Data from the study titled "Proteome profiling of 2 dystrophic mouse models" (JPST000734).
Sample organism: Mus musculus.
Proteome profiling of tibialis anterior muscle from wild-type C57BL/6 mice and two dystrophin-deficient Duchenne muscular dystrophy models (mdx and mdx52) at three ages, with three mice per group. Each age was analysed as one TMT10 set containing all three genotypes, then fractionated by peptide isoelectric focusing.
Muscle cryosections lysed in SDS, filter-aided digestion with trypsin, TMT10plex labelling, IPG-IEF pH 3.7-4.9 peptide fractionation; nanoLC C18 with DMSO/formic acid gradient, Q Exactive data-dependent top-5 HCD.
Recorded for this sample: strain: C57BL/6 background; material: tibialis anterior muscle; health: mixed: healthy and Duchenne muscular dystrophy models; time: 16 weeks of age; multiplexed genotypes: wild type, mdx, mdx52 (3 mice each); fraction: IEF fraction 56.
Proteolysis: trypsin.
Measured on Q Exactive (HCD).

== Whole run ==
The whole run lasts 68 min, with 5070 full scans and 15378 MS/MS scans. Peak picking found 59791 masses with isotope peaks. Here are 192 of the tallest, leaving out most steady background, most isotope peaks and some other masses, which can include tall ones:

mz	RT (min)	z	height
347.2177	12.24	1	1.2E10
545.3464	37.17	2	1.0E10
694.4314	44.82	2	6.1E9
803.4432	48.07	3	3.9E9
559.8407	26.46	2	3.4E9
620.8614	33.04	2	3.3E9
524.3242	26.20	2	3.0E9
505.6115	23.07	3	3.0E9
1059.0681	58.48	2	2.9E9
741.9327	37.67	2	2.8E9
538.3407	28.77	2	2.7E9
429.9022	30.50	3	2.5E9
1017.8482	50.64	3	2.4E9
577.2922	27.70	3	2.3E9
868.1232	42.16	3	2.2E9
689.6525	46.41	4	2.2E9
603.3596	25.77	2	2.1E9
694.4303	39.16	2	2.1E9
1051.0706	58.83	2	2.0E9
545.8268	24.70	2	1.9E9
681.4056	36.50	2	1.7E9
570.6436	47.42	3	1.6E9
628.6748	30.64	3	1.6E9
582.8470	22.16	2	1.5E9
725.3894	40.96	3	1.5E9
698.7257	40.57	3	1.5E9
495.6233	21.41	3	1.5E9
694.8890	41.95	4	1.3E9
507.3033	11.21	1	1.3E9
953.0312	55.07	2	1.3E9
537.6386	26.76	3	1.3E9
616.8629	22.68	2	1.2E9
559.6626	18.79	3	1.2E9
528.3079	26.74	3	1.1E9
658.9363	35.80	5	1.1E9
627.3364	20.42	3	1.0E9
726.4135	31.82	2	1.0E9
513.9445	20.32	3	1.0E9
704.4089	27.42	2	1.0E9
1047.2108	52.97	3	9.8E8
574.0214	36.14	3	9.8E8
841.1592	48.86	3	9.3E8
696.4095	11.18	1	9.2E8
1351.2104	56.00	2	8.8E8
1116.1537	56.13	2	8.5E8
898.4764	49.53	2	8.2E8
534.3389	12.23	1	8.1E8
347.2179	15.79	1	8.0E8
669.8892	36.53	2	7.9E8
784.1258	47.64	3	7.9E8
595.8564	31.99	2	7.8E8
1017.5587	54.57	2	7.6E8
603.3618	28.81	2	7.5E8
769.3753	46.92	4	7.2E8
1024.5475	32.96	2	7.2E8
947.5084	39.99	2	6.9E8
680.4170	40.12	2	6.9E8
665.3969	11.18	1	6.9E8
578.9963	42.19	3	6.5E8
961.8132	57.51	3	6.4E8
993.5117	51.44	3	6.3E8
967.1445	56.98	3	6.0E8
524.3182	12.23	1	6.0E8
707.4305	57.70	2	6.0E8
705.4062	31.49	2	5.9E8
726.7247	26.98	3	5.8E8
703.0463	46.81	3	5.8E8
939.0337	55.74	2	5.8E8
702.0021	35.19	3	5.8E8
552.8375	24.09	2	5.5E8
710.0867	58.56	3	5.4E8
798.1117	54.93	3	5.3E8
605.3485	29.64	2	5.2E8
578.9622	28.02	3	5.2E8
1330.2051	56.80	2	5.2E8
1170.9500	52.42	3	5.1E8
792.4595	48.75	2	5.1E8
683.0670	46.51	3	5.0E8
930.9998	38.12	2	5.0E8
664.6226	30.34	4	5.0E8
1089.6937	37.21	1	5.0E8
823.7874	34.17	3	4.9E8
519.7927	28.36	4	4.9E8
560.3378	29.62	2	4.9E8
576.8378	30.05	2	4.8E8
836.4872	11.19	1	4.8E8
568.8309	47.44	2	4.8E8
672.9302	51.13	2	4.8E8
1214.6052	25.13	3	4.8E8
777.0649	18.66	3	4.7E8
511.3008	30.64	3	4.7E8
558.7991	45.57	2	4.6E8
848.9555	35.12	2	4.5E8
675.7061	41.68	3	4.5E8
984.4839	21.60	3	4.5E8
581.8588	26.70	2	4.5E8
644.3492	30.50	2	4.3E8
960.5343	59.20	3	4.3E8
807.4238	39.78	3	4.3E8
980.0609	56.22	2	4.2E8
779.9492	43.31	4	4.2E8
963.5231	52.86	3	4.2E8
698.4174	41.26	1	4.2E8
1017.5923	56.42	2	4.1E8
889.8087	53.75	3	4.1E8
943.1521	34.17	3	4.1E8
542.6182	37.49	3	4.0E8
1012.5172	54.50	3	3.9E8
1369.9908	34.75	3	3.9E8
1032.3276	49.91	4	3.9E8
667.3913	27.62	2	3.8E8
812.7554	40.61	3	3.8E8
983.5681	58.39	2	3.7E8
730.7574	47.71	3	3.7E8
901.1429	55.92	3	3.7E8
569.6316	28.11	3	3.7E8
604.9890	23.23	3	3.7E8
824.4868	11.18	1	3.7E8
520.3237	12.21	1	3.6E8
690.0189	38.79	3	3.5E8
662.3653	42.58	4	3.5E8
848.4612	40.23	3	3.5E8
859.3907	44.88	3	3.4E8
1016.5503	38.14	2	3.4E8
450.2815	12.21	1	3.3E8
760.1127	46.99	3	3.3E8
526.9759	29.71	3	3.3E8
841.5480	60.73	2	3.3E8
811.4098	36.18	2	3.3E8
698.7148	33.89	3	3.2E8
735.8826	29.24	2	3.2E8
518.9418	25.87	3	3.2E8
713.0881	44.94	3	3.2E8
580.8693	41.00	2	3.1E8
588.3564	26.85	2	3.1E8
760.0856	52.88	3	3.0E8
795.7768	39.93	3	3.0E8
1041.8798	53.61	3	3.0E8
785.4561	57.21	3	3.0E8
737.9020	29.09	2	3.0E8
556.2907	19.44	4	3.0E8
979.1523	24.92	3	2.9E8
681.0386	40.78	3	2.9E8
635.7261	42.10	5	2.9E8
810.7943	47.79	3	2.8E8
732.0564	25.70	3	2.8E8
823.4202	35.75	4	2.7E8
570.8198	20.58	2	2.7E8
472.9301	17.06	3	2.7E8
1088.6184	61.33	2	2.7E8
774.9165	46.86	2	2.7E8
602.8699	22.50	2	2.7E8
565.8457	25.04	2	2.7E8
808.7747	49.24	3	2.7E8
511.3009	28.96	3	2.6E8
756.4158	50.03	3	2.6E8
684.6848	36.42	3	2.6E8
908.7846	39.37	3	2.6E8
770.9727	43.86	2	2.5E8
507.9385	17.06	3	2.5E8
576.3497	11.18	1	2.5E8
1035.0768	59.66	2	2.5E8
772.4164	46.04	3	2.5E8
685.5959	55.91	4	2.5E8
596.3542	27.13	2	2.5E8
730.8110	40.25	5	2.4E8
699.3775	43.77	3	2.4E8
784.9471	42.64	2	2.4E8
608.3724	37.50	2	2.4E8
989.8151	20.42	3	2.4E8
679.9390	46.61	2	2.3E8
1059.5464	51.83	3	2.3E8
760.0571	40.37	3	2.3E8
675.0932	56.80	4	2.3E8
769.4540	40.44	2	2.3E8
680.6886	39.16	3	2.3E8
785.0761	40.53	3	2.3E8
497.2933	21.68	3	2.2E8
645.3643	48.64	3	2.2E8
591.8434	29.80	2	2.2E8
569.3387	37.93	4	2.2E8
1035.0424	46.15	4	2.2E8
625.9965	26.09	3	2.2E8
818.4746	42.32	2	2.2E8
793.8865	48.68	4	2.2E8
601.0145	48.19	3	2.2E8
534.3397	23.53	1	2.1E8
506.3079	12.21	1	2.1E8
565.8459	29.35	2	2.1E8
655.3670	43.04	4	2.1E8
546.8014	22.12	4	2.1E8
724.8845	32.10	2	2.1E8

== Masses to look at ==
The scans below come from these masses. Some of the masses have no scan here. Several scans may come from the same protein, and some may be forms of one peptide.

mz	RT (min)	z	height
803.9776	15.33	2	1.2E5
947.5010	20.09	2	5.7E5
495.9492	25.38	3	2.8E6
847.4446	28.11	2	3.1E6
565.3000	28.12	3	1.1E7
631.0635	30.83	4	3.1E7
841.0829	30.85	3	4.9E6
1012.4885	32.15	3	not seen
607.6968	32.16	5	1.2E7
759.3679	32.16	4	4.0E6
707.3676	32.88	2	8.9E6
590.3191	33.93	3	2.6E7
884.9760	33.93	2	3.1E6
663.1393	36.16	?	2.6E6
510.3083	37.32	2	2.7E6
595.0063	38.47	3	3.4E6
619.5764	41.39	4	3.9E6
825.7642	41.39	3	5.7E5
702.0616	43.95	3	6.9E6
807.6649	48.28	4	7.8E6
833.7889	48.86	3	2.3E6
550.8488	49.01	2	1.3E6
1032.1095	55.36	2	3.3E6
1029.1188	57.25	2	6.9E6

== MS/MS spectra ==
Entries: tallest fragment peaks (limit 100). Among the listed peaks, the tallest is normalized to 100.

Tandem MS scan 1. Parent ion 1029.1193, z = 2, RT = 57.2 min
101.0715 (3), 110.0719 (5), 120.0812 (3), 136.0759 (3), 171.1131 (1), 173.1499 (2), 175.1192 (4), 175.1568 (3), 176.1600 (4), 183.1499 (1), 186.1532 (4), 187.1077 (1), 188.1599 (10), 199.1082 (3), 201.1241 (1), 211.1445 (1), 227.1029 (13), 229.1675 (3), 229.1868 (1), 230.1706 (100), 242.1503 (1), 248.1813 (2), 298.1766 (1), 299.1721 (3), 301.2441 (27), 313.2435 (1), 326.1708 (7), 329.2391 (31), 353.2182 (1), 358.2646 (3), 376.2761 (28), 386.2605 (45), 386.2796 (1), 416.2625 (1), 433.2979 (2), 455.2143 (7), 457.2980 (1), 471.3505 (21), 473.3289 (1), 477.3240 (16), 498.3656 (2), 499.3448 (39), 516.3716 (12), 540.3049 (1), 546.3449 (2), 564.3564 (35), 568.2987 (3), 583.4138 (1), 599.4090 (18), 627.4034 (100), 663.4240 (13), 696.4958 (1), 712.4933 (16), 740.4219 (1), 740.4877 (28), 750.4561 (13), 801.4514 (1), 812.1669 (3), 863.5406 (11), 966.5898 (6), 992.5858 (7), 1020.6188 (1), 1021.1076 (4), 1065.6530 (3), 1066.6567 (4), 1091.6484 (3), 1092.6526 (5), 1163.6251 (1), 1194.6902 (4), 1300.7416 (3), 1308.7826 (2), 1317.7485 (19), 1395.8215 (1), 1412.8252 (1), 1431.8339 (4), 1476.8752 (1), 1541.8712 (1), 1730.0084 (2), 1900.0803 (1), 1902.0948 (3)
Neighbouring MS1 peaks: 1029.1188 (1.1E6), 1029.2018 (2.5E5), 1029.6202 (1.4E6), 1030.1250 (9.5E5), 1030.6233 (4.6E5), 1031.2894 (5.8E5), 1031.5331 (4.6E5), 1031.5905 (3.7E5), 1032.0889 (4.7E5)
Best hit: [TMT6plex]-VGIQLPEVELSVSTK[TMT6plex]
Estimated probability: 0.99
From: AHNAK nucleoprotein (Ahnak, E9Q616)
Peak assignments: 376.2761 -> y1, 477.3240 -> y2, 564.3564 -> y3, 663.4240 -> y4, 750.4561 -> y5, 863.5406 -> y6, 992.5858 -> y7, 1091.6484 -> y8, 1317.7485 -> y10, 329.2391 -> b1, 386.2605 -> b2, 499.3448 -> b3, 627.4034 -> b4, 740.4877 -> b5, 966.5898 -> b7, 1065.6530 -> b8, 1194.6902 -> b9, 546.3449 -> y3-H2O, 1412.8252 -> y11-H2O, 1541.8712 -> y12-NH3, 301.2441 -> a1, 358.2646 -> a2, 471.3505 -> a3, 599.4090 -> a4, 712.4933 -> a5, 171.1131 -> int(GI), 183.1499 -> int(LP-CO), 187.1077 -> int(SV), 199.1082 -> int(PE-CO), 201.1241 -> int(LS), 211.1445 -> int(LP), 227.1029 -> int(PE), 242.1503 -> int(IQ), 299.1721 -> int(GIQ), 326.1708 -> int(PEV), 455.2143 -> int(PEVE), 568.2987 -> int(PEVEL), 101.0715 -> imm Q, 230.1706 -> whole tag

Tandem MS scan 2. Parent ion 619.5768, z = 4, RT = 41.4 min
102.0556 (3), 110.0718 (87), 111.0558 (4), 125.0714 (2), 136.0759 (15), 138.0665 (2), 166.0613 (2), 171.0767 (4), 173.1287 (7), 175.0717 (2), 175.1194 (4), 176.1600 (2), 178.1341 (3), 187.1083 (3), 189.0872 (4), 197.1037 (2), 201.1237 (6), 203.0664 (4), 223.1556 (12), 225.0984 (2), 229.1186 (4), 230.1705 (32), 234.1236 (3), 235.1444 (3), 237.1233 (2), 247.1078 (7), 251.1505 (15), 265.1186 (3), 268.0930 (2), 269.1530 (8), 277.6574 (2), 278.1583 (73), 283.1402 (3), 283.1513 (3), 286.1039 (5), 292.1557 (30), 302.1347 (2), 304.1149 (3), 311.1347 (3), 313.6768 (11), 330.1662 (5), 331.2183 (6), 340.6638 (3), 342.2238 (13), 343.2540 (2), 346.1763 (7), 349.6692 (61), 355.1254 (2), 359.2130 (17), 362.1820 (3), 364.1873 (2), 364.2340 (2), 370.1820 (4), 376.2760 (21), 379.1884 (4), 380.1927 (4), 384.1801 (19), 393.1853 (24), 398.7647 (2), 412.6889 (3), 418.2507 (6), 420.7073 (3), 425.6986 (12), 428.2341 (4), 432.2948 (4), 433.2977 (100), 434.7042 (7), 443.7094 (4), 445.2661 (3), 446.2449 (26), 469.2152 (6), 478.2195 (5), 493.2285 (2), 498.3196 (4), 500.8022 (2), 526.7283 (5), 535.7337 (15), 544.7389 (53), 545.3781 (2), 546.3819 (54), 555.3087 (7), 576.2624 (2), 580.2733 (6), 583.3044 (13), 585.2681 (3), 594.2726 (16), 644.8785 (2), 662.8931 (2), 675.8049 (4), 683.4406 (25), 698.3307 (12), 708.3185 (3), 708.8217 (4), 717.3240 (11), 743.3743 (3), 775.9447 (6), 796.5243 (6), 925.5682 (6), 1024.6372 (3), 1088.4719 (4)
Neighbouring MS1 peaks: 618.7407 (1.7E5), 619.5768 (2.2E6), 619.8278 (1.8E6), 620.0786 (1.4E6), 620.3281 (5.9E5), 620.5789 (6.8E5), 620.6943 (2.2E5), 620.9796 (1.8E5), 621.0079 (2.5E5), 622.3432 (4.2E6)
Best hit: [TMT6plex]-ESHDSTSN[Deamidated]VYTVELHIGK[TMT6plex]
Estimated probability: 0.98
From: Myosin-binding protein C, fast-type (Mybpc2, Q5XKE0)
Peak assignments: 376.2760 -> y1, 433.2977 -> y2, 546.3819 -> y3, 683.4406 -> y4, 342.2238 -> y4^2, 796.5243 -> y5, 398.7647 -> y5^2, 925.5682 -> y6, 1024.6372 -> y7, 644.8785 -> y9^2, 359.2130 -> b1, 446.2449 -> b2, 583.3044 -> b3, 292.1557 -> b3^2, 698.3307 -> b4, 349.6692 -> b4^2, 393.1853 -> b5^2, 443.7094 -> b6^2, 1088.4719 -> b8, 544.7389 -> b8^2, 594.2726 -> b9^2, 675.8049 -> b10^2, 428.2341 -> b2-H2O, 283.1513 -> b3-H2O^2, 340.6638 -> b4-H2O^2, 384.1801 -> b5-H2O^2, 434.7042 -> b6-H2O^2, 478.2195 -> b7-H2O^2, 535.7337 -> b8-H2O^2, 585.2681 -> b9-H2O^2, 717.3240 -> b11-H2O^2, 331.2183 -> a1, 418.2507 -> a2, 555.3087 -> a3, 171.0767 -> int(ST-H2O), 173.1287 -> int(TV-CO), 175.0717 -> int(DS-CO), 189.0872 -> int(ST), 197.1037 -> int(SH-CO), 201.1237 -> int(TV), 203.0664 -> int(DS), 223.1556 -> int(LH-CO), 225.0984 -> int(SH), 229.1186 -> int(VE), 237.1233 -> int(YT-CO), 247.1078 -> int(YT-H2O), 251.1505 -> int(LH), 265.1186 -> int(YT), 286.1039 -> int(DST-H2O), 302.1347 -> int(SN[Deamidated]V), 304.1149 -> int(DST), 330.1662 -> int(TVE), 346.1763 -> int(VYT-H2O), 362.1820 -> int(ELH-H2O), 364.1873 -> int(VYT), 364.2340 -> int(LHI), 380.1927 -> int(ELH), 493.2285 -> int(YTVE), 102.0556 -> imm E, 110.0718 -> imm H, 136.0759 -> imm Y, 230.1705 -> whole tag

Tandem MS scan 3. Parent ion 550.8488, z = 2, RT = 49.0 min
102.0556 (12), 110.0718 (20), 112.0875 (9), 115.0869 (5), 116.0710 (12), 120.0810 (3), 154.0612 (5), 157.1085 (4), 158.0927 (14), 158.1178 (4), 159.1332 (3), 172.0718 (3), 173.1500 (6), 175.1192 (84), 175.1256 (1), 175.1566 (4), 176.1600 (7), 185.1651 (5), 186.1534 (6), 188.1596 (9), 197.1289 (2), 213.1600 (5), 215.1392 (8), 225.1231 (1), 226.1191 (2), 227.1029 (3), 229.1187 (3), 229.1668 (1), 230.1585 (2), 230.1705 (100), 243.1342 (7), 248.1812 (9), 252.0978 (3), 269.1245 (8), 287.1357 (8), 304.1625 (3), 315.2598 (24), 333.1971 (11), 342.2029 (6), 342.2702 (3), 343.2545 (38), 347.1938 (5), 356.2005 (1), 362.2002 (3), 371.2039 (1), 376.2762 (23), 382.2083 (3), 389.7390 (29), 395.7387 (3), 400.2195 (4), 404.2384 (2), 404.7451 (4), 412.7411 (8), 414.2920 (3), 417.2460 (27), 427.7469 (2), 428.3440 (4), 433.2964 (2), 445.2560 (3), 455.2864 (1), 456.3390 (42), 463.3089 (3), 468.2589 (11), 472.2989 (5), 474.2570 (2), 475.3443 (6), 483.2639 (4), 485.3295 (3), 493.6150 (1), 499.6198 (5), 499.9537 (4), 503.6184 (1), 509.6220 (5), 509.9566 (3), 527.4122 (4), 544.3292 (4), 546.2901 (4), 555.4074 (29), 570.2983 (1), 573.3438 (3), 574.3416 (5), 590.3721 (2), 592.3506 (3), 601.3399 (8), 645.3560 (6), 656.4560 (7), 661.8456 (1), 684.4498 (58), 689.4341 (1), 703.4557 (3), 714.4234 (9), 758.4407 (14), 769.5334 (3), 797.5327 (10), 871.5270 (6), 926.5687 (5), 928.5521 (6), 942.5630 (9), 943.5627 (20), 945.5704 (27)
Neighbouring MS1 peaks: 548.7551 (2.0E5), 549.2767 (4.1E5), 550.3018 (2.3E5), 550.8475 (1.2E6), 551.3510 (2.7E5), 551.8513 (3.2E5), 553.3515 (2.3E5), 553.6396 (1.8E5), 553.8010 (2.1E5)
Best hit: [TMT6plex]-LLVEIER
Estimated probability: 0.55
Could also be: [TMT6plex]-LLEVIER, 0.20
These differ by one swap of neighbours.
Peak assignments (best match): 175.1192 -> y1, 304.1625 -> y2, 417.2460 -> y3, 546.2901 -> y4, 645.3560 -> y5, 758.4407 -> y6, 343.2545 -> b1, 456.3390 -> b2, 555.4074 -> b3, 684.4498 -> b4, 797.5327 -> b5, 926.5687 -> b6, 157.1085 -> y1-H2O, 158.0927 -> y1-NH3, 287.1357 -> y2-NH3, 400.2195 -> y3-NH3, 315.2598 -> a1, 428.3440 -> a2, 527.4122 -> a3, 656.4560 -> a4, 185.1651 -> int(LV-CO), 213.1600 -> int(LV), 215.1392 -> int(EI-CO), 225.1231 -> int(EI-H2O), 229.1187 -> int(VE), 243.1342 -> int(EI), 342.2029 -> int(LVE), 455.2864 -> int(LVEI), 102.0556 -> imm E, 112.0875 -> imm R-NH3, 230.1705 -> whole tag

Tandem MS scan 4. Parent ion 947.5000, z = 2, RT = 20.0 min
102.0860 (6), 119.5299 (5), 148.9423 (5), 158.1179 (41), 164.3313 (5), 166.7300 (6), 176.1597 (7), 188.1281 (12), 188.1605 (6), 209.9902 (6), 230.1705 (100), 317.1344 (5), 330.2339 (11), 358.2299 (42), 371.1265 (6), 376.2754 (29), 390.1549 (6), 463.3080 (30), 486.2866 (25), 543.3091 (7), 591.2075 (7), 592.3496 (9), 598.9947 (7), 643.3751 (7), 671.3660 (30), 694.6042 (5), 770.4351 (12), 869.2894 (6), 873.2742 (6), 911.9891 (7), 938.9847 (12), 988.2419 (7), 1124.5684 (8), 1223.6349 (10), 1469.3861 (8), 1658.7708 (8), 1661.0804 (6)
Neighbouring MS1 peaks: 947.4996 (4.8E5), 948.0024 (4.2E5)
Best hit: [TMT6plex]-QQGQVTSNTEESK[TMT6plex]
Estimated probability: 0.99
From: Xin actin-binding repeat-containing protein 2 (Xirp2, Q4U4S6)
Peak assignments: 376.2754 -> y1, 463.3080 -> y2, 592.3496 -> y3, 1124.5684 -> y8, 1223.6349 -> y9, 358.2299 -> b1, 486.2866 -> b2, 543.3091 -> b3, 671.3660 -> b4, 770.4351 -> b5, 330.2339 -> a1, 643.3751 -> a4, 938.9847 -> parent-NH3^2, 230.1705 -> whole tag

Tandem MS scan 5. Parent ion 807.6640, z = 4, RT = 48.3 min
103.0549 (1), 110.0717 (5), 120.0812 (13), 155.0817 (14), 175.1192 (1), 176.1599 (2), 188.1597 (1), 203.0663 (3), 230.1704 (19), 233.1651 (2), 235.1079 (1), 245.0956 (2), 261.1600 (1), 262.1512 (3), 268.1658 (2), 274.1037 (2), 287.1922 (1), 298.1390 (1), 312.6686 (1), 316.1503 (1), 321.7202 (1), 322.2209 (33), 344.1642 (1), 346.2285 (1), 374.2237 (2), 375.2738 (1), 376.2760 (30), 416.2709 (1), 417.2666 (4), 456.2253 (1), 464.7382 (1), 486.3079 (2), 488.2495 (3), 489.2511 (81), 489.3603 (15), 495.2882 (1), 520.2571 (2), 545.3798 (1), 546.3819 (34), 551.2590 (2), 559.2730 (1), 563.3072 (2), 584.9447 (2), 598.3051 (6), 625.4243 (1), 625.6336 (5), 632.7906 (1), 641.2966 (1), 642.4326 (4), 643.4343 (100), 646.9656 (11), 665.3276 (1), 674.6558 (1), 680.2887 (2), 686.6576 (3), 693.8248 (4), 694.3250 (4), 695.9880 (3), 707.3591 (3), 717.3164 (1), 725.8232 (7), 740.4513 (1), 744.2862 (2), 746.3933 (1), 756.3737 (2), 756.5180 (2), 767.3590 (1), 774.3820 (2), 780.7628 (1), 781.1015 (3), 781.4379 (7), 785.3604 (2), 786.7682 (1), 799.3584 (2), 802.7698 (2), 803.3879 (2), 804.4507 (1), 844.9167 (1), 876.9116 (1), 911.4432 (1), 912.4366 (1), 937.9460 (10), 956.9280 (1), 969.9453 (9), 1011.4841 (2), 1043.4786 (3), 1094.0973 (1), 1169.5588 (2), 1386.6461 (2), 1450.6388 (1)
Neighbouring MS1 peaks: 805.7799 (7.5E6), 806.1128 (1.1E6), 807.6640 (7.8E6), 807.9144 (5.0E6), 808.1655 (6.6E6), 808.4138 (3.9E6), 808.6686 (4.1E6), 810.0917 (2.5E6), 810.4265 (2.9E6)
Best hit: [TMT6plex]-GSDPSTHQRPPSEM[Oxidation]ADFLSDAIPGLK[TMT6plex]
Estimated probability: 0.99
From: TBC1 domain family member 15 (Tbc1d15, Q9CXF4)
Peak assignments: 376.2760 -> y1, 489.3603 -> y2, 546.3819 -> y3, 643.4343 -> y4, 322.2209 -> y4^2, 756.5180 -> y5, 287.1922 -> b1, 374.2237 -> b2, 489.2511 -> b3, 774.3820 -> b6, 911.4432 -> b7, 456.2253 -> b7^2, 520.2571 -> b8^2, 598.3051 -> b9^2, 803.3879 -> b13^2, 876.9116 -> b14^2, 584.9447 -> b14^3, 912.4366 -> b15^2, 969.9453 -> b16^2, 646.9656 -> b16^3, 1043.4786 -> b17^2, 695.9880 -> b17^3, 625.4243 -> y4-H2O, 756.3737 -> b6-H2O, 346.2285 -> a2, 746.3933 -> a6, 155.0817 -> int(PG), 203.0663 -> int(SD), 233.1651 -> int(FL-CO), 261.1600 -> int(FL), 268.1658 -> int(IPG), 274.1037 -> int(SDA), 298.1390 -> int(LSD-H2O), 316.1503 -> int(LSD), 551.2590 -> int(PSTHQ), 707.3591 -> int(PSTHQR), 110.0717 -> imm H, 120.0812 -> imm F, 230.1704 -> whole tag

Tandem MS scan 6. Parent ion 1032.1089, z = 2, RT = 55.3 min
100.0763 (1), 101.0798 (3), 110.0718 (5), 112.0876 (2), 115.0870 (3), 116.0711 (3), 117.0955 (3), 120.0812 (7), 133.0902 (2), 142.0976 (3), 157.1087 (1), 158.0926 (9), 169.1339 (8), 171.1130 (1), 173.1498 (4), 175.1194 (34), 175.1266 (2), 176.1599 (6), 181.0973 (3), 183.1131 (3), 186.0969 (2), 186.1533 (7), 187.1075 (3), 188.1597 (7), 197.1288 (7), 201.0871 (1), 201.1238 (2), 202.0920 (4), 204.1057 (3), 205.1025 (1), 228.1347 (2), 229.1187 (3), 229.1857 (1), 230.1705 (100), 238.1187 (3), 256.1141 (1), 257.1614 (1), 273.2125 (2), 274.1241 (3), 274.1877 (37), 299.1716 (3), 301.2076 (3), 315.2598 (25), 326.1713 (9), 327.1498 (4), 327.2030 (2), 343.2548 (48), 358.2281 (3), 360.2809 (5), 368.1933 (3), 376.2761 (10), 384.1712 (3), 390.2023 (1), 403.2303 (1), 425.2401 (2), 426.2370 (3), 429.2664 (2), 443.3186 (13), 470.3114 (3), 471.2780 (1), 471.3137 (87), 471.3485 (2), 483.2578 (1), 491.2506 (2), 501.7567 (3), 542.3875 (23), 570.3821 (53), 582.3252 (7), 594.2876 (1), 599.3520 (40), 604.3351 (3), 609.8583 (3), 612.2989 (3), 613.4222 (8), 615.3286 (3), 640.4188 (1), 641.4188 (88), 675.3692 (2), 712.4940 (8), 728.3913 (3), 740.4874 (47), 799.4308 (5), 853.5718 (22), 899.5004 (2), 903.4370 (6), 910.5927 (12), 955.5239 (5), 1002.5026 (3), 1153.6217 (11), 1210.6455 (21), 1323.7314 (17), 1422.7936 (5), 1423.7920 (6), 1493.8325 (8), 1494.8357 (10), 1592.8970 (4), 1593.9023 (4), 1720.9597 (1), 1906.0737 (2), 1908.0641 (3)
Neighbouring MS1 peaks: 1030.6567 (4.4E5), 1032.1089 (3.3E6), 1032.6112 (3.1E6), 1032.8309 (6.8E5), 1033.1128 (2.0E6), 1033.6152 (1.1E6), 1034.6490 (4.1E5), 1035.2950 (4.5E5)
Best hit: [TMT6plex]-LQVAVLGPTGVAEPVEVR
Estimated probability: 0.99
From: Filamin-C (Flnc, Q8VHX6)
Peak assignments: 175.1194 -> y1, 274.1877 -> y2, 403.2303 -> y3, 599.3520 -> y5, 728.3913 -> y6, 799.4308 -> y7, 955.5239 -> y9, 1153.6217 -> y11, 1210.6455 -> y12, 1323.7314 -> y13, 1422.7936 -> y14, 1493.8325 -> y15, 1592.8970 -> y16, 1720.9597 -> y17, 343.2548 -> b1, 471.3137 -> b2, 570.3821 -> b3, 641.4188 -> b4, 740.4874 -> b5, 853.5718 -> b6, 910.5927 -> b7, 157.1087 -> y1-H2O, 158.0926 -> y1-NH3, 257.1614 -> y2-NH3, 582.3252 -> y5-NH3, 315.2598 -> a1, 443.3186 -> a2, 542.3875 -> a3, 613.4222 -> a4, 712.4940 -> a5, 169.1339 -> int(PV-CO), 171.1130 -> int(VA), 197.1288 -> int(PV), 201.0871 -> int(AE), 201.1238 -> int(VE-CO), 228.1347 -> int(QV), 229.1187 -> int(VE), 299.1716 -> int(QVA), 326.1713 -> int(EPV), 425.2401 -> int(PVEV), 426.2370 -> int(PTGVA), 112.0876 -> imm R-NH3, 230.1705 -> whole tag, 1423.7920 -> y14 13C, 1494.8357 -> y15 13C, 1593.9023 -> y16 13C

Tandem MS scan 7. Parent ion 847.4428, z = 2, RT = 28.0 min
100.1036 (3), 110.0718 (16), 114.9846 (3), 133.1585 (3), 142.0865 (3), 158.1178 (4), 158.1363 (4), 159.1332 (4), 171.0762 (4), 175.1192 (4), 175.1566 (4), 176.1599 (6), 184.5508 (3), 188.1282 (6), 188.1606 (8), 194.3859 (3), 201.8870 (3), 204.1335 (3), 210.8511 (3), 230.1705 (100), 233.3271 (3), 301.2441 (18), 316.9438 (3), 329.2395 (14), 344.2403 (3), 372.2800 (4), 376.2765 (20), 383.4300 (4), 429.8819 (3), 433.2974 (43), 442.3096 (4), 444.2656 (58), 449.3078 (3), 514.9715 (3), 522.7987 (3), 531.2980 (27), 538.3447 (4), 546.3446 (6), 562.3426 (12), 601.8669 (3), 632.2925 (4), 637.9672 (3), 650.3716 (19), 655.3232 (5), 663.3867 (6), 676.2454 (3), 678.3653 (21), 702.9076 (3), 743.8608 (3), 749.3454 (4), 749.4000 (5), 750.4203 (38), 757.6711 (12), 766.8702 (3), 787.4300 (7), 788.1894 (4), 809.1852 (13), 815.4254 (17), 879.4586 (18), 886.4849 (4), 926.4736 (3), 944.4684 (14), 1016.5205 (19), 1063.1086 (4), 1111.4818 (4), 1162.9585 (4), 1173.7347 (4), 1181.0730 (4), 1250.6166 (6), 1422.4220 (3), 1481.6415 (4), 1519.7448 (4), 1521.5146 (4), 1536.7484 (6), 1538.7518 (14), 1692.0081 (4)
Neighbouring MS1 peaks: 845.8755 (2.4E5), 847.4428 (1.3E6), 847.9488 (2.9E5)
Best hit: [TMT6plex]-VDSFHESTEGK[TMT6plex]
Estimated probability: 0.99
From: U4/U6 small nuclear ribonucleoprotein Prp31 (Prpf31, Q8CCF0)
Peak assignments: 376.2765 -> y1, 433.2974 -> y2, 562.3426 -> y3, 663.3867 -> y4, 750.4203 -> y5, 879.4586 -> y6, 1016.5205 -> y7, 1250.6166 -> y9, 329.2395 -> b1, 444.2656 -> b2, 531.2980 -> b3, 678.3653 -> b4, 815.4254 -> b5, 944.4684 -> b6, 301.2441 -> a1, 650.3716 -> a4, 787.4300 -> a5, 110.0718 -> imm H, 230.1705 -> whole tag

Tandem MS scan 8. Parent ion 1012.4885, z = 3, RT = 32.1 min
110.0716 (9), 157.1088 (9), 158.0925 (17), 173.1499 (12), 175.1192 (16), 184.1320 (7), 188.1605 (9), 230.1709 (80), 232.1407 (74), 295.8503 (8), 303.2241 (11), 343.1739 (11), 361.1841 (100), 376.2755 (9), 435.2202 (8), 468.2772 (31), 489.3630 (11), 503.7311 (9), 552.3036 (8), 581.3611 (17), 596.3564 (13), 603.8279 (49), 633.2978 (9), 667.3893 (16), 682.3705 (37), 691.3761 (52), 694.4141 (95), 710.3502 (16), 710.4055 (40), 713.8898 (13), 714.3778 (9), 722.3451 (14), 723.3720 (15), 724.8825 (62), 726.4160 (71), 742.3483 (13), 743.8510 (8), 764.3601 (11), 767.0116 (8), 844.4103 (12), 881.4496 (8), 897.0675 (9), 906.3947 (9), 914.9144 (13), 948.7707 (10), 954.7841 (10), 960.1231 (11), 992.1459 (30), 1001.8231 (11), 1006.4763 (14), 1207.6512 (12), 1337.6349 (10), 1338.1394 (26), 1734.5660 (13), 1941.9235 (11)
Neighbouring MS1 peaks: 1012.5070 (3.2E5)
Best hit: [TMT6plex]-THIEQRPDC[Carbamidomethyl]SSFVIESAERSDEGR isolated at M+1
Estimated probability: 0.90
From: Myosin-binding protein C, fast-type (Mybpc2, Q5XKE0)
Peak assignments: 175.1192 -> y1, 232.1407 -> y2, 361.1841 -> y3, 503.7311 -> y9^2, 914.9144 -> y16^2, 468.2772 -> b2, 581.3611 -> b3, 710.4055 -> b4, 603.8279 -> b8^2, 844.4103 -> b12^2, 1337.6349 -> b21^2, 157.1088 -> y1-H2O, 158.0925 -> y1-NH3, 343.1739 -> y3-H2O, 906.3947 -> y16-NH3^2, 303.2241 -> a1, 1006.4763 -> parent-NH3^3, 110.0716 -> imm H, 230.1709 -> whole tag, 1338.1394 -> b21^2 13C

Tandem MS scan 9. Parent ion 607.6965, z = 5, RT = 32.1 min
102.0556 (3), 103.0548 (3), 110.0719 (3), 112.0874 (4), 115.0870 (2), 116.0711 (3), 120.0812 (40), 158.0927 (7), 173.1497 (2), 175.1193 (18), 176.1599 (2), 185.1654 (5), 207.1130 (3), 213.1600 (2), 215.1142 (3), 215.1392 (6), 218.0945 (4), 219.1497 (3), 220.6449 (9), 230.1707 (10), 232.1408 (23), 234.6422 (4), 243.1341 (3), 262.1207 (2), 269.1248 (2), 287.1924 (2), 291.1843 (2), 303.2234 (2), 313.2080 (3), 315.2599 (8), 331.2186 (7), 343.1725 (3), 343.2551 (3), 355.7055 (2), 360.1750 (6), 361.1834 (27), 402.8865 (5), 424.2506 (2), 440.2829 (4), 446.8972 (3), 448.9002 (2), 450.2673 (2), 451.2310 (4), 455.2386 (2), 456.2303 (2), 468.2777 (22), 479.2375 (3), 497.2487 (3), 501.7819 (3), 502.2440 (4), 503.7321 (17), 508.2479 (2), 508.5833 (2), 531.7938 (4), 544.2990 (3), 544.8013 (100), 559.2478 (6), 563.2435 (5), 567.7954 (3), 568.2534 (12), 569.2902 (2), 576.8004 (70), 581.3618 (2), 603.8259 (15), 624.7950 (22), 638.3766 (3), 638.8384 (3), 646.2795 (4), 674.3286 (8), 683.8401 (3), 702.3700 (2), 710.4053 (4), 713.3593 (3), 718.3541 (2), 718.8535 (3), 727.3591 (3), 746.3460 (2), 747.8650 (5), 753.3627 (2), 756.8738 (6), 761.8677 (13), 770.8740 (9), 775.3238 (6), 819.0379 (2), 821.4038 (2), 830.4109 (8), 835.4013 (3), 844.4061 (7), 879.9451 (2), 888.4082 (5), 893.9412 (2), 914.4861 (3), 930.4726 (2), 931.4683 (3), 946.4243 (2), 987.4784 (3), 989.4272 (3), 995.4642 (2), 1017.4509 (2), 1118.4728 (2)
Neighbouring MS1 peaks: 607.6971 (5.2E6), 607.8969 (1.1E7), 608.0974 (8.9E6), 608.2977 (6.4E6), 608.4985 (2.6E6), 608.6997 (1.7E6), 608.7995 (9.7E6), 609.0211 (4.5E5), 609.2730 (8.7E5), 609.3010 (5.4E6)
Best hit: [TMT6plex]-THIEQRPDC[Carbamidomethyl]SSFVIESAERSDEGR
Estimated probability: 0.99
From: Myosin-binding protein C, fast-type (Mybpc2, Q5XKE0)
Peak assignments: 175.1193 -> y1, 232.1408 -> y2, 361.1834 -> y3, 563.2435 -> y5, 360.1750 -> y6^2, 503.7321 -> y9^2, 568.2534 -> y10^2, 624.7950 -> y11^2, 674.3286 -> y12^2, 747.8650 -> y13^2, 331.2186 -> b1, 468.2777 -> b2, 234.6422 -> b2^2, 581.3618 -> b3, 291.1843 -> b3^2, 710.4053 -> b4, 355.7055 -> b4^2, 603.8259 -> b8^2, 402.8865 -> b8^3, 683.8401 -> b9^2, 456.2303 -> b9^3, 727.3591 -> b10^2, 770.8740 -> b11^2, 844.4061 -> b12^2, 893.9412 -> b13^2, 158.0927 -> y1-NH3, 215.1142 -> y2-NH3, 343.1725 -> y3-H2O, 989.4272 -> y9-NH3, 1118.4728 -> y10-NH3, 559.2478 -> y10-H2O^2, 450.2673 -> b2-H2O, 718.3541 -> b10-H2O^2, 761.8677 -> b11-H2O^2, 835.4013 -> b12-H2O^2, 303.2234 -> a1, 440.2829 -> a2, 185.1654 -> int(VI-CO), 213.1600 -> int(VI), 215.1392 -> int(IE-CO), 243.1341 -> int(IE), 497.2487 -> int(QRPD), 102.0556 -> imm E, 110.0719 -> imm H, 112.0874 -> imm R-NH3, 120.0812 -> imm F, 230.1707 -> whole tag, 718.8535 -> b10-H2O^2 13C

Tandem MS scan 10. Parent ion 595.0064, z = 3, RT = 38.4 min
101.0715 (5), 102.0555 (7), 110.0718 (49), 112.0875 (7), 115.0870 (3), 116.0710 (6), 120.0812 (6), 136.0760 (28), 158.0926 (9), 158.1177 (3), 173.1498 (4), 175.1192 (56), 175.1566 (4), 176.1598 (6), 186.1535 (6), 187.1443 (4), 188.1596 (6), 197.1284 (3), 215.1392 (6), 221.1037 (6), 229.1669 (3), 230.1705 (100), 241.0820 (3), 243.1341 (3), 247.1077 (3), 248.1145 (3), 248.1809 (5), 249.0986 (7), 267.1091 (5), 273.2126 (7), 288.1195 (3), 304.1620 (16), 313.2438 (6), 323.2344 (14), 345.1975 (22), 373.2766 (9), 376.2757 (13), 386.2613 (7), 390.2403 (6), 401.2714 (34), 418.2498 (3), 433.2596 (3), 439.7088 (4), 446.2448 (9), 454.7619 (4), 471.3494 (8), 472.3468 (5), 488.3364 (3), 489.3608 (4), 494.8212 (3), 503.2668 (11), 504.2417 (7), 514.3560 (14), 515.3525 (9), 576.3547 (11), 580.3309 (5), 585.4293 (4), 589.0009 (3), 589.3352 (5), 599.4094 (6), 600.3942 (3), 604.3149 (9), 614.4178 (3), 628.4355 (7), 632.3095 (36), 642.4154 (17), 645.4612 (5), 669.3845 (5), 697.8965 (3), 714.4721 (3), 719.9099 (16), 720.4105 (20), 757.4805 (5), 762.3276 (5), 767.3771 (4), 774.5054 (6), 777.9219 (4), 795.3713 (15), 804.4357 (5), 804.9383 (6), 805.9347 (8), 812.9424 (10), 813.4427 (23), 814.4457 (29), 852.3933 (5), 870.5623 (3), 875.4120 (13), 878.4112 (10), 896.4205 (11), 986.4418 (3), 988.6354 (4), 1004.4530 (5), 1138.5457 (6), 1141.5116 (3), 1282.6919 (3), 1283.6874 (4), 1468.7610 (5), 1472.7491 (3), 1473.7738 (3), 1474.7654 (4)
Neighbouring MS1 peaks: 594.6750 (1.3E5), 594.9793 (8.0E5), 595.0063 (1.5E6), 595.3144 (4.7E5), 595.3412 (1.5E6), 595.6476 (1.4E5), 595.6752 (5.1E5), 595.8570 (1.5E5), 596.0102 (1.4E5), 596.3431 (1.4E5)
Best hit: [TMT6plex]-VSLAEEIEK[TMT6plex]LR with a calcium ion in place of two protons (+37.947 Da) (unlocalised)
Estimated probability: 0.90
From: Liprin-alpha-2 (Ppfia2, Q8BSS9)
Peak assignments: 175.1192 -> y1, 645.4612 -> y3, 323.2344 -> y3^2, 774.5054 -> y4, 600.3942 -> b4, 767.3771 -> b5, 896.4205 -> b6, 1138.5457 -> b8, 804.9383 -> b10^2, 158.0926 -> y1-NH3, 628.4355 -> y3-NH3, 757.4805 -> y4-NH3, 870.5623 -> y5-NH3, 878.4112 -> b6-H2O, 589.0009 -> parent-H2O^3, 589.3352 -> parent-NH3^3, 102.0555 -> imm E, 112.0875 -> imm R-NH3, 230.1705 -> whole tag

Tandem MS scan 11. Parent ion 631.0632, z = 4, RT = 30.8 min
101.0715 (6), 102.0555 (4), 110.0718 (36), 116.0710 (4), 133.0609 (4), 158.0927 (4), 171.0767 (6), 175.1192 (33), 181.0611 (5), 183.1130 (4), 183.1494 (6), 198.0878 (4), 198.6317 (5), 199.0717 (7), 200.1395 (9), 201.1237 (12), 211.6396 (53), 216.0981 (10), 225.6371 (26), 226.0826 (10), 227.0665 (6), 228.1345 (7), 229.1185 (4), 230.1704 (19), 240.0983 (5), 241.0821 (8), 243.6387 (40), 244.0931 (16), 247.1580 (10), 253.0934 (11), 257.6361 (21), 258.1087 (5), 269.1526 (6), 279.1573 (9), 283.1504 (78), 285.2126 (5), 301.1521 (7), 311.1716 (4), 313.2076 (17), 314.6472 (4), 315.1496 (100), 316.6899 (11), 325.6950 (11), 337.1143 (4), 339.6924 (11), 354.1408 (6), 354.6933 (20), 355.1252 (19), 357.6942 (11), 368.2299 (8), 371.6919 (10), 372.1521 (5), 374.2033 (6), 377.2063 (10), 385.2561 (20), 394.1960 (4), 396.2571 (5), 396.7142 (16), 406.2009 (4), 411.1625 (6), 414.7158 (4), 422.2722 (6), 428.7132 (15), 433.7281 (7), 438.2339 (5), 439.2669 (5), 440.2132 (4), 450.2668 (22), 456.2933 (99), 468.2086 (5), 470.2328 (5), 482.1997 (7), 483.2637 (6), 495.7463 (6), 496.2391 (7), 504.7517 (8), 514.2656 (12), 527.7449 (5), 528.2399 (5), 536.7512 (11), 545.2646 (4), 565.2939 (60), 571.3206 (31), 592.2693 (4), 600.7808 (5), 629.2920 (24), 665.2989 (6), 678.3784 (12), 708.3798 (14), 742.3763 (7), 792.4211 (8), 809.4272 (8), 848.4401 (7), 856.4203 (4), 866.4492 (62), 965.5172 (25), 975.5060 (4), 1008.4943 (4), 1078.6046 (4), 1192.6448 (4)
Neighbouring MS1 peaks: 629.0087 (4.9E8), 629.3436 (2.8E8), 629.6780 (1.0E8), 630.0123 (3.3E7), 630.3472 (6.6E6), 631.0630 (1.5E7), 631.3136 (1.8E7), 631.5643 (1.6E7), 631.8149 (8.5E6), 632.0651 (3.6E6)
Best hit: [TMT6plex]-M[Oxidation]HDLNTDQENLVGTHDAPIR
Estimated probability: 0.99
From: Mitotic checkpoint protein BUB3 (Bub3, Q9WVA3)
Peak assignments: 175.1192 -> y1, 385.2561 -> y3, 456.2933 -> y4, 571.3206 -> y5, 708.3798 -> y6, 354.6933 -> y6^2, 809.4272 -> y7, 866.4492 -> y8, 433.7281 -> y8^2, 965.5172 -> y9, 483.2637 -> y9^2, 1078.6046 -> y10, 1192.6448 -> y11, 377.2063 -> b1, 514.2656 -> b2, 257.6361 -> b2^2, 629.2920 -> b3, 315.1496 -> b3^2, 742.3763 -> b4, 371.6919 -> b4^2, 856.4203 -> b5, 428.7132 -> b5^2, 536.7512 -> b7^2, 600.7808 -> b8^2, 665.2989 -> b9^2, 158.0927 -> y1-NH3, 368.2299 -> y3-NH3, 439.2669 -> y4-NH3, 848.4401 -> y8-H2O, 450.2668 -> b2-CH4SO, 565.2939 -> b3-CH4SO, 678.3784 -> b4-CH4SO, 792.4211 -> b5-CH4SO, 470.2328 -> b6-H2O^2, 1008.4943 -> b7-CH4SO, 527.7449 -> b7-H2O^2, 528.2399 -> b7-NH3^2, 592.2693 -> b8-NH3^2, 198.0878 -> int(NT-H2O), 200.1395 -> int(LN-CO), 201.1237 -> int(DL-CO), 216.0981 -> int(NT), 228.1345 -> int(LN), 229.1185 -> int(DL), 240.0983 -> int(QE-H2O), 244.0931 -> int(DQ), 253.0934 -> int(HD), 258.1087 -> int(QE), 354.1408 -> int(THD), 372.1521 -> int(QEN), 411.1625 -> int(GTHD), 101.0715 -> imm Q, 102.0555 -> imm E, 110.0718 -> imm H, 230.1704 -> whole tag

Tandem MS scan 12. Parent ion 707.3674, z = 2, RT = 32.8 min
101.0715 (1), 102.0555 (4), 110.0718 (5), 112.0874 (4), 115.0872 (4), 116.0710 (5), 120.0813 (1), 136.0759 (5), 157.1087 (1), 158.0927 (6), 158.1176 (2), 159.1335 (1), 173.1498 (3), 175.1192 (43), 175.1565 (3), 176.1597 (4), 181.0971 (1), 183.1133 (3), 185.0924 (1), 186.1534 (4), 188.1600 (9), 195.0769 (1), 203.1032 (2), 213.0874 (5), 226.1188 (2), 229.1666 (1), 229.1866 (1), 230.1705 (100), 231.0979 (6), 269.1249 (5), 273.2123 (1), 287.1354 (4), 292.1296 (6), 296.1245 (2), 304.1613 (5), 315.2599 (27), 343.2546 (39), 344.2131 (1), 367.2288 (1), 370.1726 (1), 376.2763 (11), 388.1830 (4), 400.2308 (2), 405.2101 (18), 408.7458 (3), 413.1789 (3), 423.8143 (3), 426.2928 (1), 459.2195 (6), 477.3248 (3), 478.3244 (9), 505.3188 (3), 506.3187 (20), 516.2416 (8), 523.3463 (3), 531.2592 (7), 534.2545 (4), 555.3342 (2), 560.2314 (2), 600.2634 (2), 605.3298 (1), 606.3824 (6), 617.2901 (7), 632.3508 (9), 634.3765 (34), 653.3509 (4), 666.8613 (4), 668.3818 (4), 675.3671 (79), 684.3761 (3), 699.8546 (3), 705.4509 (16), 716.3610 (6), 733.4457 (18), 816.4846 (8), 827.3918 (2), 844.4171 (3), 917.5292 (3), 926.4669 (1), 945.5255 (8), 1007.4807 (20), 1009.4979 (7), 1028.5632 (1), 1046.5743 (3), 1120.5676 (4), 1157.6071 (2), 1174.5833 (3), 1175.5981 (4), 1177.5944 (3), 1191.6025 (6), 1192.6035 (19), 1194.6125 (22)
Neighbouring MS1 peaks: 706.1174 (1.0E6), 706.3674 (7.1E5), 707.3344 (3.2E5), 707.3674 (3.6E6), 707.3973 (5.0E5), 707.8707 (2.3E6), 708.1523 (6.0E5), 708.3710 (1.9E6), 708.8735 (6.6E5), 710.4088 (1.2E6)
Best hit: [TMT6plex]-LYQVM[Oxidation]ETER
Estimated probability: 0.99
From: Serine/threonine-protein kinase SIK3 (Sik3, Q6P4S6)
Peak assignments: 175.1192 -> y1, 304.1613 -> y2, 405.2101 -> y3, 534.2545 -> y4, 343.2546 -> b1, 506.3187 -> b2, 634.3765 -> b3, 733.4457 -> b4, 157.1087 -> y1-H2O, 158.0927 -> y1-NH3, 287.1354 -> y2-NH3, 388.1830 -> y3-NH3, 516.2416 -> y4-H2O, 617.2901 -> y5-CH4SO, 716.3610 -> y6-CH4SO, 844.4171 -> y7-CH4SO, 1007.4807 -> y8-CH4SO, 816.4846 -> b5-CH4SO, 945.5255 -> b6-CH4SO, 1046.5743 -> b7-CH4SO, 315.2599 -> a1, 478.3244 -> a2, 606.3824 -> a3, 705.4509 -> a4, 675.3671 -> parent-CH4SO^2, 101.0715 -> imm Q, 102.0555 -> imm E, 112.0874 -> imm R-NH3, 136.0759 -> imm Y, 230.1705 -> whole tag

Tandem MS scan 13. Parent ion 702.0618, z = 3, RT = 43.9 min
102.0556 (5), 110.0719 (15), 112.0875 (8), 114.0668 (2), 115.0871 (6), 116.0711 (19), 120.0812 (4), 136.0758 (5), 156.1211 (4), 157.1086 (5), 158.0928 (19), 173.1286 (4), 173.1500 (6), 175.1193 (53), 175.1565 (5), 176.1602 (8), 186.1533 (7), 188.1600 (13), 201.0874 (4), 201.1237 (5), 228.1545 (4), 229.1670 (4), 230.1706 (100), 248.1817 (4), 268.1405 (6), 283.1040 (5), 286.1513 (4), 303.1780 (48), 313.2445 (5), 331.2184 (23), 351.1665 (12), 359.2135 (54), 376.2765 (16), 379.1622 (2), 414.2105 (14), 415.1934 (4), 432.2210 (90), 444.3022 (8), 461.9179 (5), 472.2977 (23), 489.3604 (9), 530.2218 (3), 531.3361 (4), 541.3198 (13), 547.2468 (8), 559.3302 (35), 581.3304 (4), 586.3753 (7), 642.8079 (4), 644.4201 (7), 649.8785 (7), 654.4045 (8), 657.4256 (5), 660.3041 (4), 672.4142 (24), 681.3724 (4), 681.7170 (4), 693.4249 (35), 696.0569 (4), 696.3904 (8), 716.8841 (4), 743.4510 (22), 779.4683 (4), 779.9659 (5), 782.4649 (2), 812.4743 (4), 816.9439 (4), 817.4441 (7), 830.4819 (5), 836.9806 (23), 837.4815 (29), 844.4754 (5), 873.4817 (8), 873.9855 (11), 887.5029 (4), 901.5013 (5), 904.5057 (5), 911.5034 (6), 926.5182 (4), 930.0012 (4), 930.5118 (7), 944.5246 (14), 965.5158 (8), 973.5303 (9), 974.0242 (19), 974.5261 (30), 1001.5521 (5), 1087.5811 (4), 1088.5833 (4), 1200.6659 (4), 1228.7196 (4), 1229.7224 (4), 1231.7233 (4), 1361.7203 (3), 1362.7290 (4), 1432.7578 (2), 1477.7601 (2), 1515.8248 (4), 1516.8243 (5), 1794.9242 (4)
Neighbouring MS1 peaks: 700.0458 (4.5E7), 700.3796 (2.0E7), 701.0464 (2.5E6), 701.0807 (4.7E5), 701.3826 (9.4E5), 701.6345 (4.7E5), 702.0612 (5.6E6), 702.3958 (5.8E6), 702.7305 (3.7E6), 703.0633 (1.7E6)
Best hit: [TMT6plex]-ELSLASNE[Methyl]LK[TMT6plex]DEGAR
Estimated probability: 0.90
From: Ribonuclease inhibitor (Rnh1, Q91VI7)
Peak assignments: 175.1193 -> y1, 303.1780 -> y3, 432.2210 -> y4, 547.2468 -> y5, 904.5057 -> y6, 1361.7203 -> y10, 681.3724 -> y10^2, 1432.7578 -> y11, 716.8841 -> y11^2, 816.9439 -> y13^2, 873.4817 -> y14^2, 359.2135 -> b1, 472.2977 -> b2, 559.3302 -> b3, 672.4142 -> b4, 743.4510 -> b5, 830.4819 -> b6, 944.5246 -> b7, 1087.5811 -> b8, 1200.6659 -> b9, 779.4683 -> b10^2, 836.9806 -> b11^2, 901.5013 -> b12^2, 157.1086 -> y1-H2O, 158.0928 -> y1-NH3, 286.1513 -> y3-NH3, 414.2105 -> y4-H2O, 415.1934 -> y4-NH3, 530.2218 -> y5-NH3, 541.3198 -> b3-H2O, 654.4045 -> b4-H2O, 812.4743 -> b6-H2O, 926.5182 -> b7-H2O, 331.2184 -> a1, 444.3022 -> a2, 531.3361 -> a3, 644.4201 -> a4, 696.0569 -> parent-H2O^3, 696.3904 -> parent-NH3^3, 173.1286 -> int(LS-CO), 201.1237 -> int(LS), 586.3753 -> int(LK[TMT6plex]D), 102.0556 -> imm E, 112.0875 -> imm R-NH3, 230.1706 -> whole tag, 779.9659 -> b10^2 13C, 817.4441 -> y13^2 13C, 837.4815 -> b11^2 13C, 873.9855 -> y14^2 13C, 1088.5833 -> b8 13C, 1362.7290 -> y10 13C

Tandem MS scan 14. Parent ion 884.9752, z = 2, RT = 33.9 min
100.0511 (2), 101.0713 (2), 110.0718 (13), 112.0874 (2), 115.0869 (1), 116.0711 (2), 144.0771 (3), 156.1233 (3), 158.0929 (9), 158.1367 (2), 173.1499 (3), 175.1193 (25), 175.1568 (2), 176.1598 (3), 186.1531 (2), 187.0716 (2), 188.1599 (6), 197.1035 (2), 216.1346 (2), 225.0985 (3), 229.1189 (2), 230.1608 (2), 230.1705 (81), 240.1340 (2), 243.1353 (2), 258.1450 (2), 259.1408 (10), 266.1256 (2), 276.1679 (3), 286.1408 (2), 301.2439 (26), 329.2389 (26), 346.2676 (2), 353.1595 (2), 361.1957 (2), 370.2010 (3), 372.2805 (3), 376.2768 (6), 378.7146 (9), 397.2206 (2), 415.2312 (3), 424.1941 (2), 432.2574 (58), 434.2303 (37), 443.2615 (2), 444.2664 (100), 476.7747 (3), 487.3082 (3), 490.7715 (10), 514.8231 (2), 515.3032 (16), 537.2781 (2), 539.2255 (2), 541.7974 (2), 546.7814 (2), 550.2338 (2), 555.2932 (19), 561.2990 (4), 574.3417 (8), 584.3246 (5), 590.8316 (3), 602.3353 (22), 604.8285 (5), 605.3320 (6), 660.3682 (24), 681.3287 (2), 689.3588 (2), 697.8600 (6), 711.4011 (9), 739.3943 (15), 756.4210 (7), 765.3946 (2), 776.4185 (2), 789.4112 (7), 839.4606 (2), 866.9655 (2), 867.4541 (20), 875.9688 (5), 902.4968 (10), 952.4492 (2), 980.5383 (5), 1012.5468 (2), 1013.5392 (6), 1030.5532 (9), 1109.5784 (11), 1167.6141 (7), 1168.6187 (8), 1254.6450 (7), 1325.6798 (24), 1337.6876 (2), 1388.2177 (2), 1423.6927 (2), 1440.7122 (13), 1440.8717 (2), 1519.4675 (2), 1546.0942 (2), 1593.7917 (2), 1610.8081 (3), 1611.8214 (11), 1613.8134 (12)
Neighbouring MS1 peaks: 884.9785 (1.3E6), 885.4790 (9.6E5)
Best hit: [TMT6plex]-VDASHQIEVEGVTR
Estimated probability: 0.99
From: Xin actin-binding repeat-containing protein 2 (Xirp2, Q4U4S6)
Peak assignments: 175.1193 -> y1, 276.1679 -> y2, 432.2574 -> y4, 561.2990 -> y5, 660.3682 -> y6, 789.4112 -> y7, 902.4968 -> y8, 1030.5532 -> y9, 1167.6141 -> y10, 1254.6450 -> y11, 1325.6798 -> y12, 1440.7122 -> y13, 329.2389 -> b1, 444.2664 -> b2, 515.3032 -> b3, 602.3353 -> b4, 739.3943 -> b5, 867.4541 -> b6, 980.5383 -> b7, 490.7715 -> b7^2, 1109.5784 -> b8, 555.2932 -> b8^2, 604.8285 -> b9^2, 1337.6876 -> b10, 697.8600 -> b11^2, 158.0929 -> y1-NH3, 259.1408 -> y2-NH3, 415.2312 -> y4-NH3, 1012.5468 -> y9-H2O, 1423.6927 -> y13-NH3, 584.3246 -> b4-H2O, 546.7814 -> b8-NH3^2, 301.2439 -> a1, 487.3082 -> a3, 574.3417 -> a4, 711.4011 -> a5, 839.4606 -> a6, 875.9688 -> parent-H2O^2, 187.0716 -> int(DA), 197.1035 -> int(SH-CO), 225.0985 -> int(SH), 229.1189 -> int(EV), 240.1340 -> int(GVT-H2O), 243.1353 -> int(IE), 258.1450 -> int(GVT), 266.1256 -> int(HQ), 286.1408 -> int(VEG), 353.1595 -> int(SHQ), 424.1941 -> int(ASHQ), 101.0713 -> imm Q, 110.0718 -> imm H, 112.0874 -> imm R-NH3, 230.1705 -> whole tag, 605.3320 -> b9^2 13C, 1168.6187 -> y10 13C

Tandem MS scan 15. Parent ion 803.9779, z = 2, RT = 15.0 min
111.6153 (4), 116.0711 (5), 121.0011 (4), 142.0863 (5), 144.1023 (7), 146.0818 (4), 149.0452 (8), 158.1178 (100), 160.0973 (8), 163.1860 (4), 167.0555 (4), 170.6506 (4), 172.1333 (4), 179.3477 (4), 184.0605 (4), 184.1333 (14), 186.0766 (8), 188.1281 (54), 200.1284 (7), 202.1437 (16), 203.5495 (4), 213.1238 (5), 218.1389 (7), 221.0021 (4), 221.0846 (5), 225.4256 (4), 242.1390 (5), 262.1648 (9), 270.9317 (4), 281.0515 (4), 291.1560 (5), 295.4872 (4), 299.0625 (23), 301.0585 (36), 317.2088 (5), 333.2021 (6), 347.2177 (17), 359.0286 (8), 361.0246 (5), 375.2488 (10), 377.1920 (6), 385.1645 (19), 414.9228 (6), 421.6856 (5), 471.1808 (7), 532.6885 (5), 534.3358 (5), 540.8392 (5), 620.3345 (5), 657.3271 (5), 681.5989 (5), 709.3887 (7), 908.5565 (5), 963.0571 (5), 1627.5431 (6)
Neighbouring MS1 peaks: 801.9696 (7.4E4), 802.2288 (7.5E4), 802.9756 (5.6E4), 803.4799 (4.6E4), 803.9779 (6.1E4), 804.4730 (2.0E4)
Best hit: no peptide assigned

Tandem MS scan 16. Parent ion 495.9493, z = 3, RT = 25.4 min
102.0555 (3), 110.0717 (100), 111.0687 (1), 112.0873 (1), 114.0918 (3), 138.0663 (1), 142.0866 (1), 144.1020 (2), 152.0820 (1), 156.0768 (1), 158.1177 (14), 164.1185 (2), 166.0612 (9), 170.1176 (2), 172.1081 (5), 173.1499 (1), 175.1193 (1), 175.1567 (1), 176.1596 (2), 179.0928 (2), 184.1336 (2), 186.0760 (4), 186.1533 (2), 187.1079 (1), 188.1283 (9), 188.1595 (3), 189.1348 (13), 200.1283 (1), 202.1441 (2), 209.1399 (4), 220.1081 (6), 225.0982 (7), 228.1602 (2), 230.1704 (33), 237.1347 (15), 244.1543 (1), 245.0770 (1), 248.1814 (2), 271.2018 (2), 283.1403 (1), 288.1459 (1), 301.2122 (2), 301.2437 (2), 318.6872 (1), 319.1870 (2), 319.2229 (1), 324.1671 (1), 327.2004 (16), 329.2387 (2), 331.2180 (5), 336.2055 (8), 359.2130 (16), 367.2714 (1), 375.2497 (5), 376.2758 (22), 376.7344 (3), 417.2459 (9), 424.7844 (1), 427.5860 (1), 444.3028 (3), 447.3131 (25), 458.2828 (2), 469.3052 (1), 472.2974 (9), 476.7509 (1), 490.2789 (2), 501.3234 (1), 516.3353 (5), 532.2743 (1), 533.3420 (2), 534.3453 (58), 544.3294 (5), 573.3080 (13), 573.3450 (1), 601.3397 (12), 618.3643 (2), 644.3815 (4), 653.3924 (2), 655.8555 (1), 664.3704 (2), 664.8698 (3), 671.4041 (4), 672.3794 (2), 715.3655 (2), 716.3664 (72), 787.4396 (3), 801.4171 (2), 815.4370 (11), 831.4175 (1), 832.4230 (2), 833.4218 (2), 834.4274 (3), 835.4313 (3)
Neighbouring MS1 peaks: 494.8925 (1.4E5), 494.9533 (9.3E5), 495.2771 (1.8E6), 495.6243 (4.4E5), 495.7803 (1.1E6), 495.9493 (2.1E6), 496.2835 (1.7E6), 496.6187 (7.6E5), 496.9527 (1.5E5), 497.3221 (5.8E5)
Best hit: [TMT6plex]-ELEDVHSAK[TMT6plex]
Estimated probability: 0.99
From: Elongator complex protein 4 (Elp4, Q9ER73)
Peak assignments: 376.2758 -> y1, 447.3131 -> y2, 534.3453 -> y3, 671.4041 -> y4, 336.2055 -> y4^2, 359.2130 -> b1, 472.2974 -> b2, 601.3397 -> b3, 716.3664 -> b4, 815.4370 -> b5, 476.7509 -> b6^2, 516.3353 -> y3-H2O, 653.3924 -> y4-H2O, 327.2004 -> y4-H2O^2, 376.7344 -> y5-H2O^2, 331.2180 -> a1, 444.3028 -> a2, 573.3450 -> a3, 787.4396 -> a5, 209.1399 -> int(VH-CO), 225.0982 -> int(HS), 237.1347 -> int(VH), 245.0770 -> int(ED), 324.1671 -> int(VHS), 102.0555 -> imm E, 110.0717 -> imm H, 230.1704 -> whole tag

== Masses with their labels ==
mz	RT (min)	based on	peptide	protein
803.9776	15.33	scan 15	unknown	-
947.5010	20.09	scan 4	[TMT6plex]-QQGQVTSNTEESK[TMT6plex]	Xirp2
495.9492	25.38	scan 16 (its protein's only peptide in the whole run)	[TMT6plex]-ELEDVHSAK[TMT6plex]	Elp4 (rests on one peptide)
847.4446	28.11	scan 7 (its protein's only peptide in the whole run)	[TMT6plex]-VDSFHESTEGK[TMT6plex]	Prpf31 (rests on one peptide)
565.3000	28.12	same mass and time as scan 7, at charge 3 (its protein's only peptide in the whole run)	[TMT6plex]-VDSFHESTEGK[TMT6plex]	Prpf31 (rests on one peptide)
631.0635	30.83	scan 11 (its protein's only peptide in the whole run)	[TMT6plex]-M[Oxidation]HDLNTDQENLVGTHDAPIR	Bub3 (rests on one peptide)
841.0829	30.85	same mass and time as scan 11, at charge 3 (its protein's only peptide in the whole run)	[TMT6plex]-M[Oxidation]HDLNTDQENLVGTHDAPIR	Bub3 (rests on one peptide)
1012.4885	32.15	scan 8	[TMT6plex]-THIEQRPDC[Carbamidomethyl]SSFVIESAERSDEGR isolated at M+1	Mybpc2
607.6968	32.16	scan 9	[TMT6plex]-THIEQRPDC[Carbamidomethyl]SSFVIESAERSDEGR	Mybpc2
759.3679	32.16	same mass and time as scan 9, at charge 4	[TMT6plex]-THIEQRPDC[Carbamidomethyl]SSFVIESAERSDEGR	Mybpc2
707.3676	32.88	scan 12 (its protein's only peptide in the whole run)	[TMT6plex]-LYQVM[Oxidation]ETER	Sik3 (rests on one peptide)
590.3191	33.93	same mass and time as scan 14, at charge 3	[TMT6plex]-VDASHQIEVEGVTR	Xirp2
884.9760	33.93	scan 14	[TMT6plex]-VDASHQIEVEGVTR	Xirp2
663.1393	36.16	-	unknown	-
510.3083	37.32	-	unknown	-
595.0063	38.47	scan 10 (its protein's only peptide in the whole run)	[TMT6plex]-VSLAEEIEK[TMT6plex]LR with a calcium ion in place of two protons (+37.947 Da); the site is not settled	Ppfia2 (rests on one peptide)
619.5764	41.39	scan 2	[TMT6plex]-ESHDSTSN[Deamidated]VYTVELHIGK[TMT6plex]	Mybpc2
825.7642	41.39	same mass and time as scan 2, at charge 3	[TMT6plex]-ESHDSTSN[Deamidated]VYTVELHIGK[TMT6plex]	Mybpc2
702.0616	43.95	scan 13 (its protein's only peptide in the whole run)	[TMT6plex]-ELSLASNE[Methyl]LK[TMT6plex]DEGAR	Rnh1 (rests on one peptide)
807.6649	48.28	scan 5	[TMT6plex]-GSDPSTHQRPPSEM[Oxidation]ADFLSDAIPGLK[TMT6plex]	Tbc1d15
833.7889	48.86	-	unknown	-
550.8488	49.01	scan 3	[TMT6plex]-LLVEIER (uncertain)	-
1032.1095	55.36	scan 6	[TMT6plex]-LQVAVLGPTGVAEPVEVR	Flnc
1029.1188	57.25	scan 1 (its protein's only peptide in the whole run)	[TMT6plex]-VGIQLPEVELSVSTK[TMT6plex]	Ahnak (rests on one peptide)

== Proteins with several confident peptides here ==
- Scans 2, 8 and 9: 2 peptides of Myosin-binding protein C, fast-type (Mybpc2, Q5XKE0). These scans cover residues 104-121 and 587-610 of its 1136 residues.
- Scans 4 and 14: 2 peptides of Xin actin-binding repeat-containing protein 2 (Xirp2, Q4U4S6). These scans cover residues 732-745 and 2645-2657 of its 3784 residues.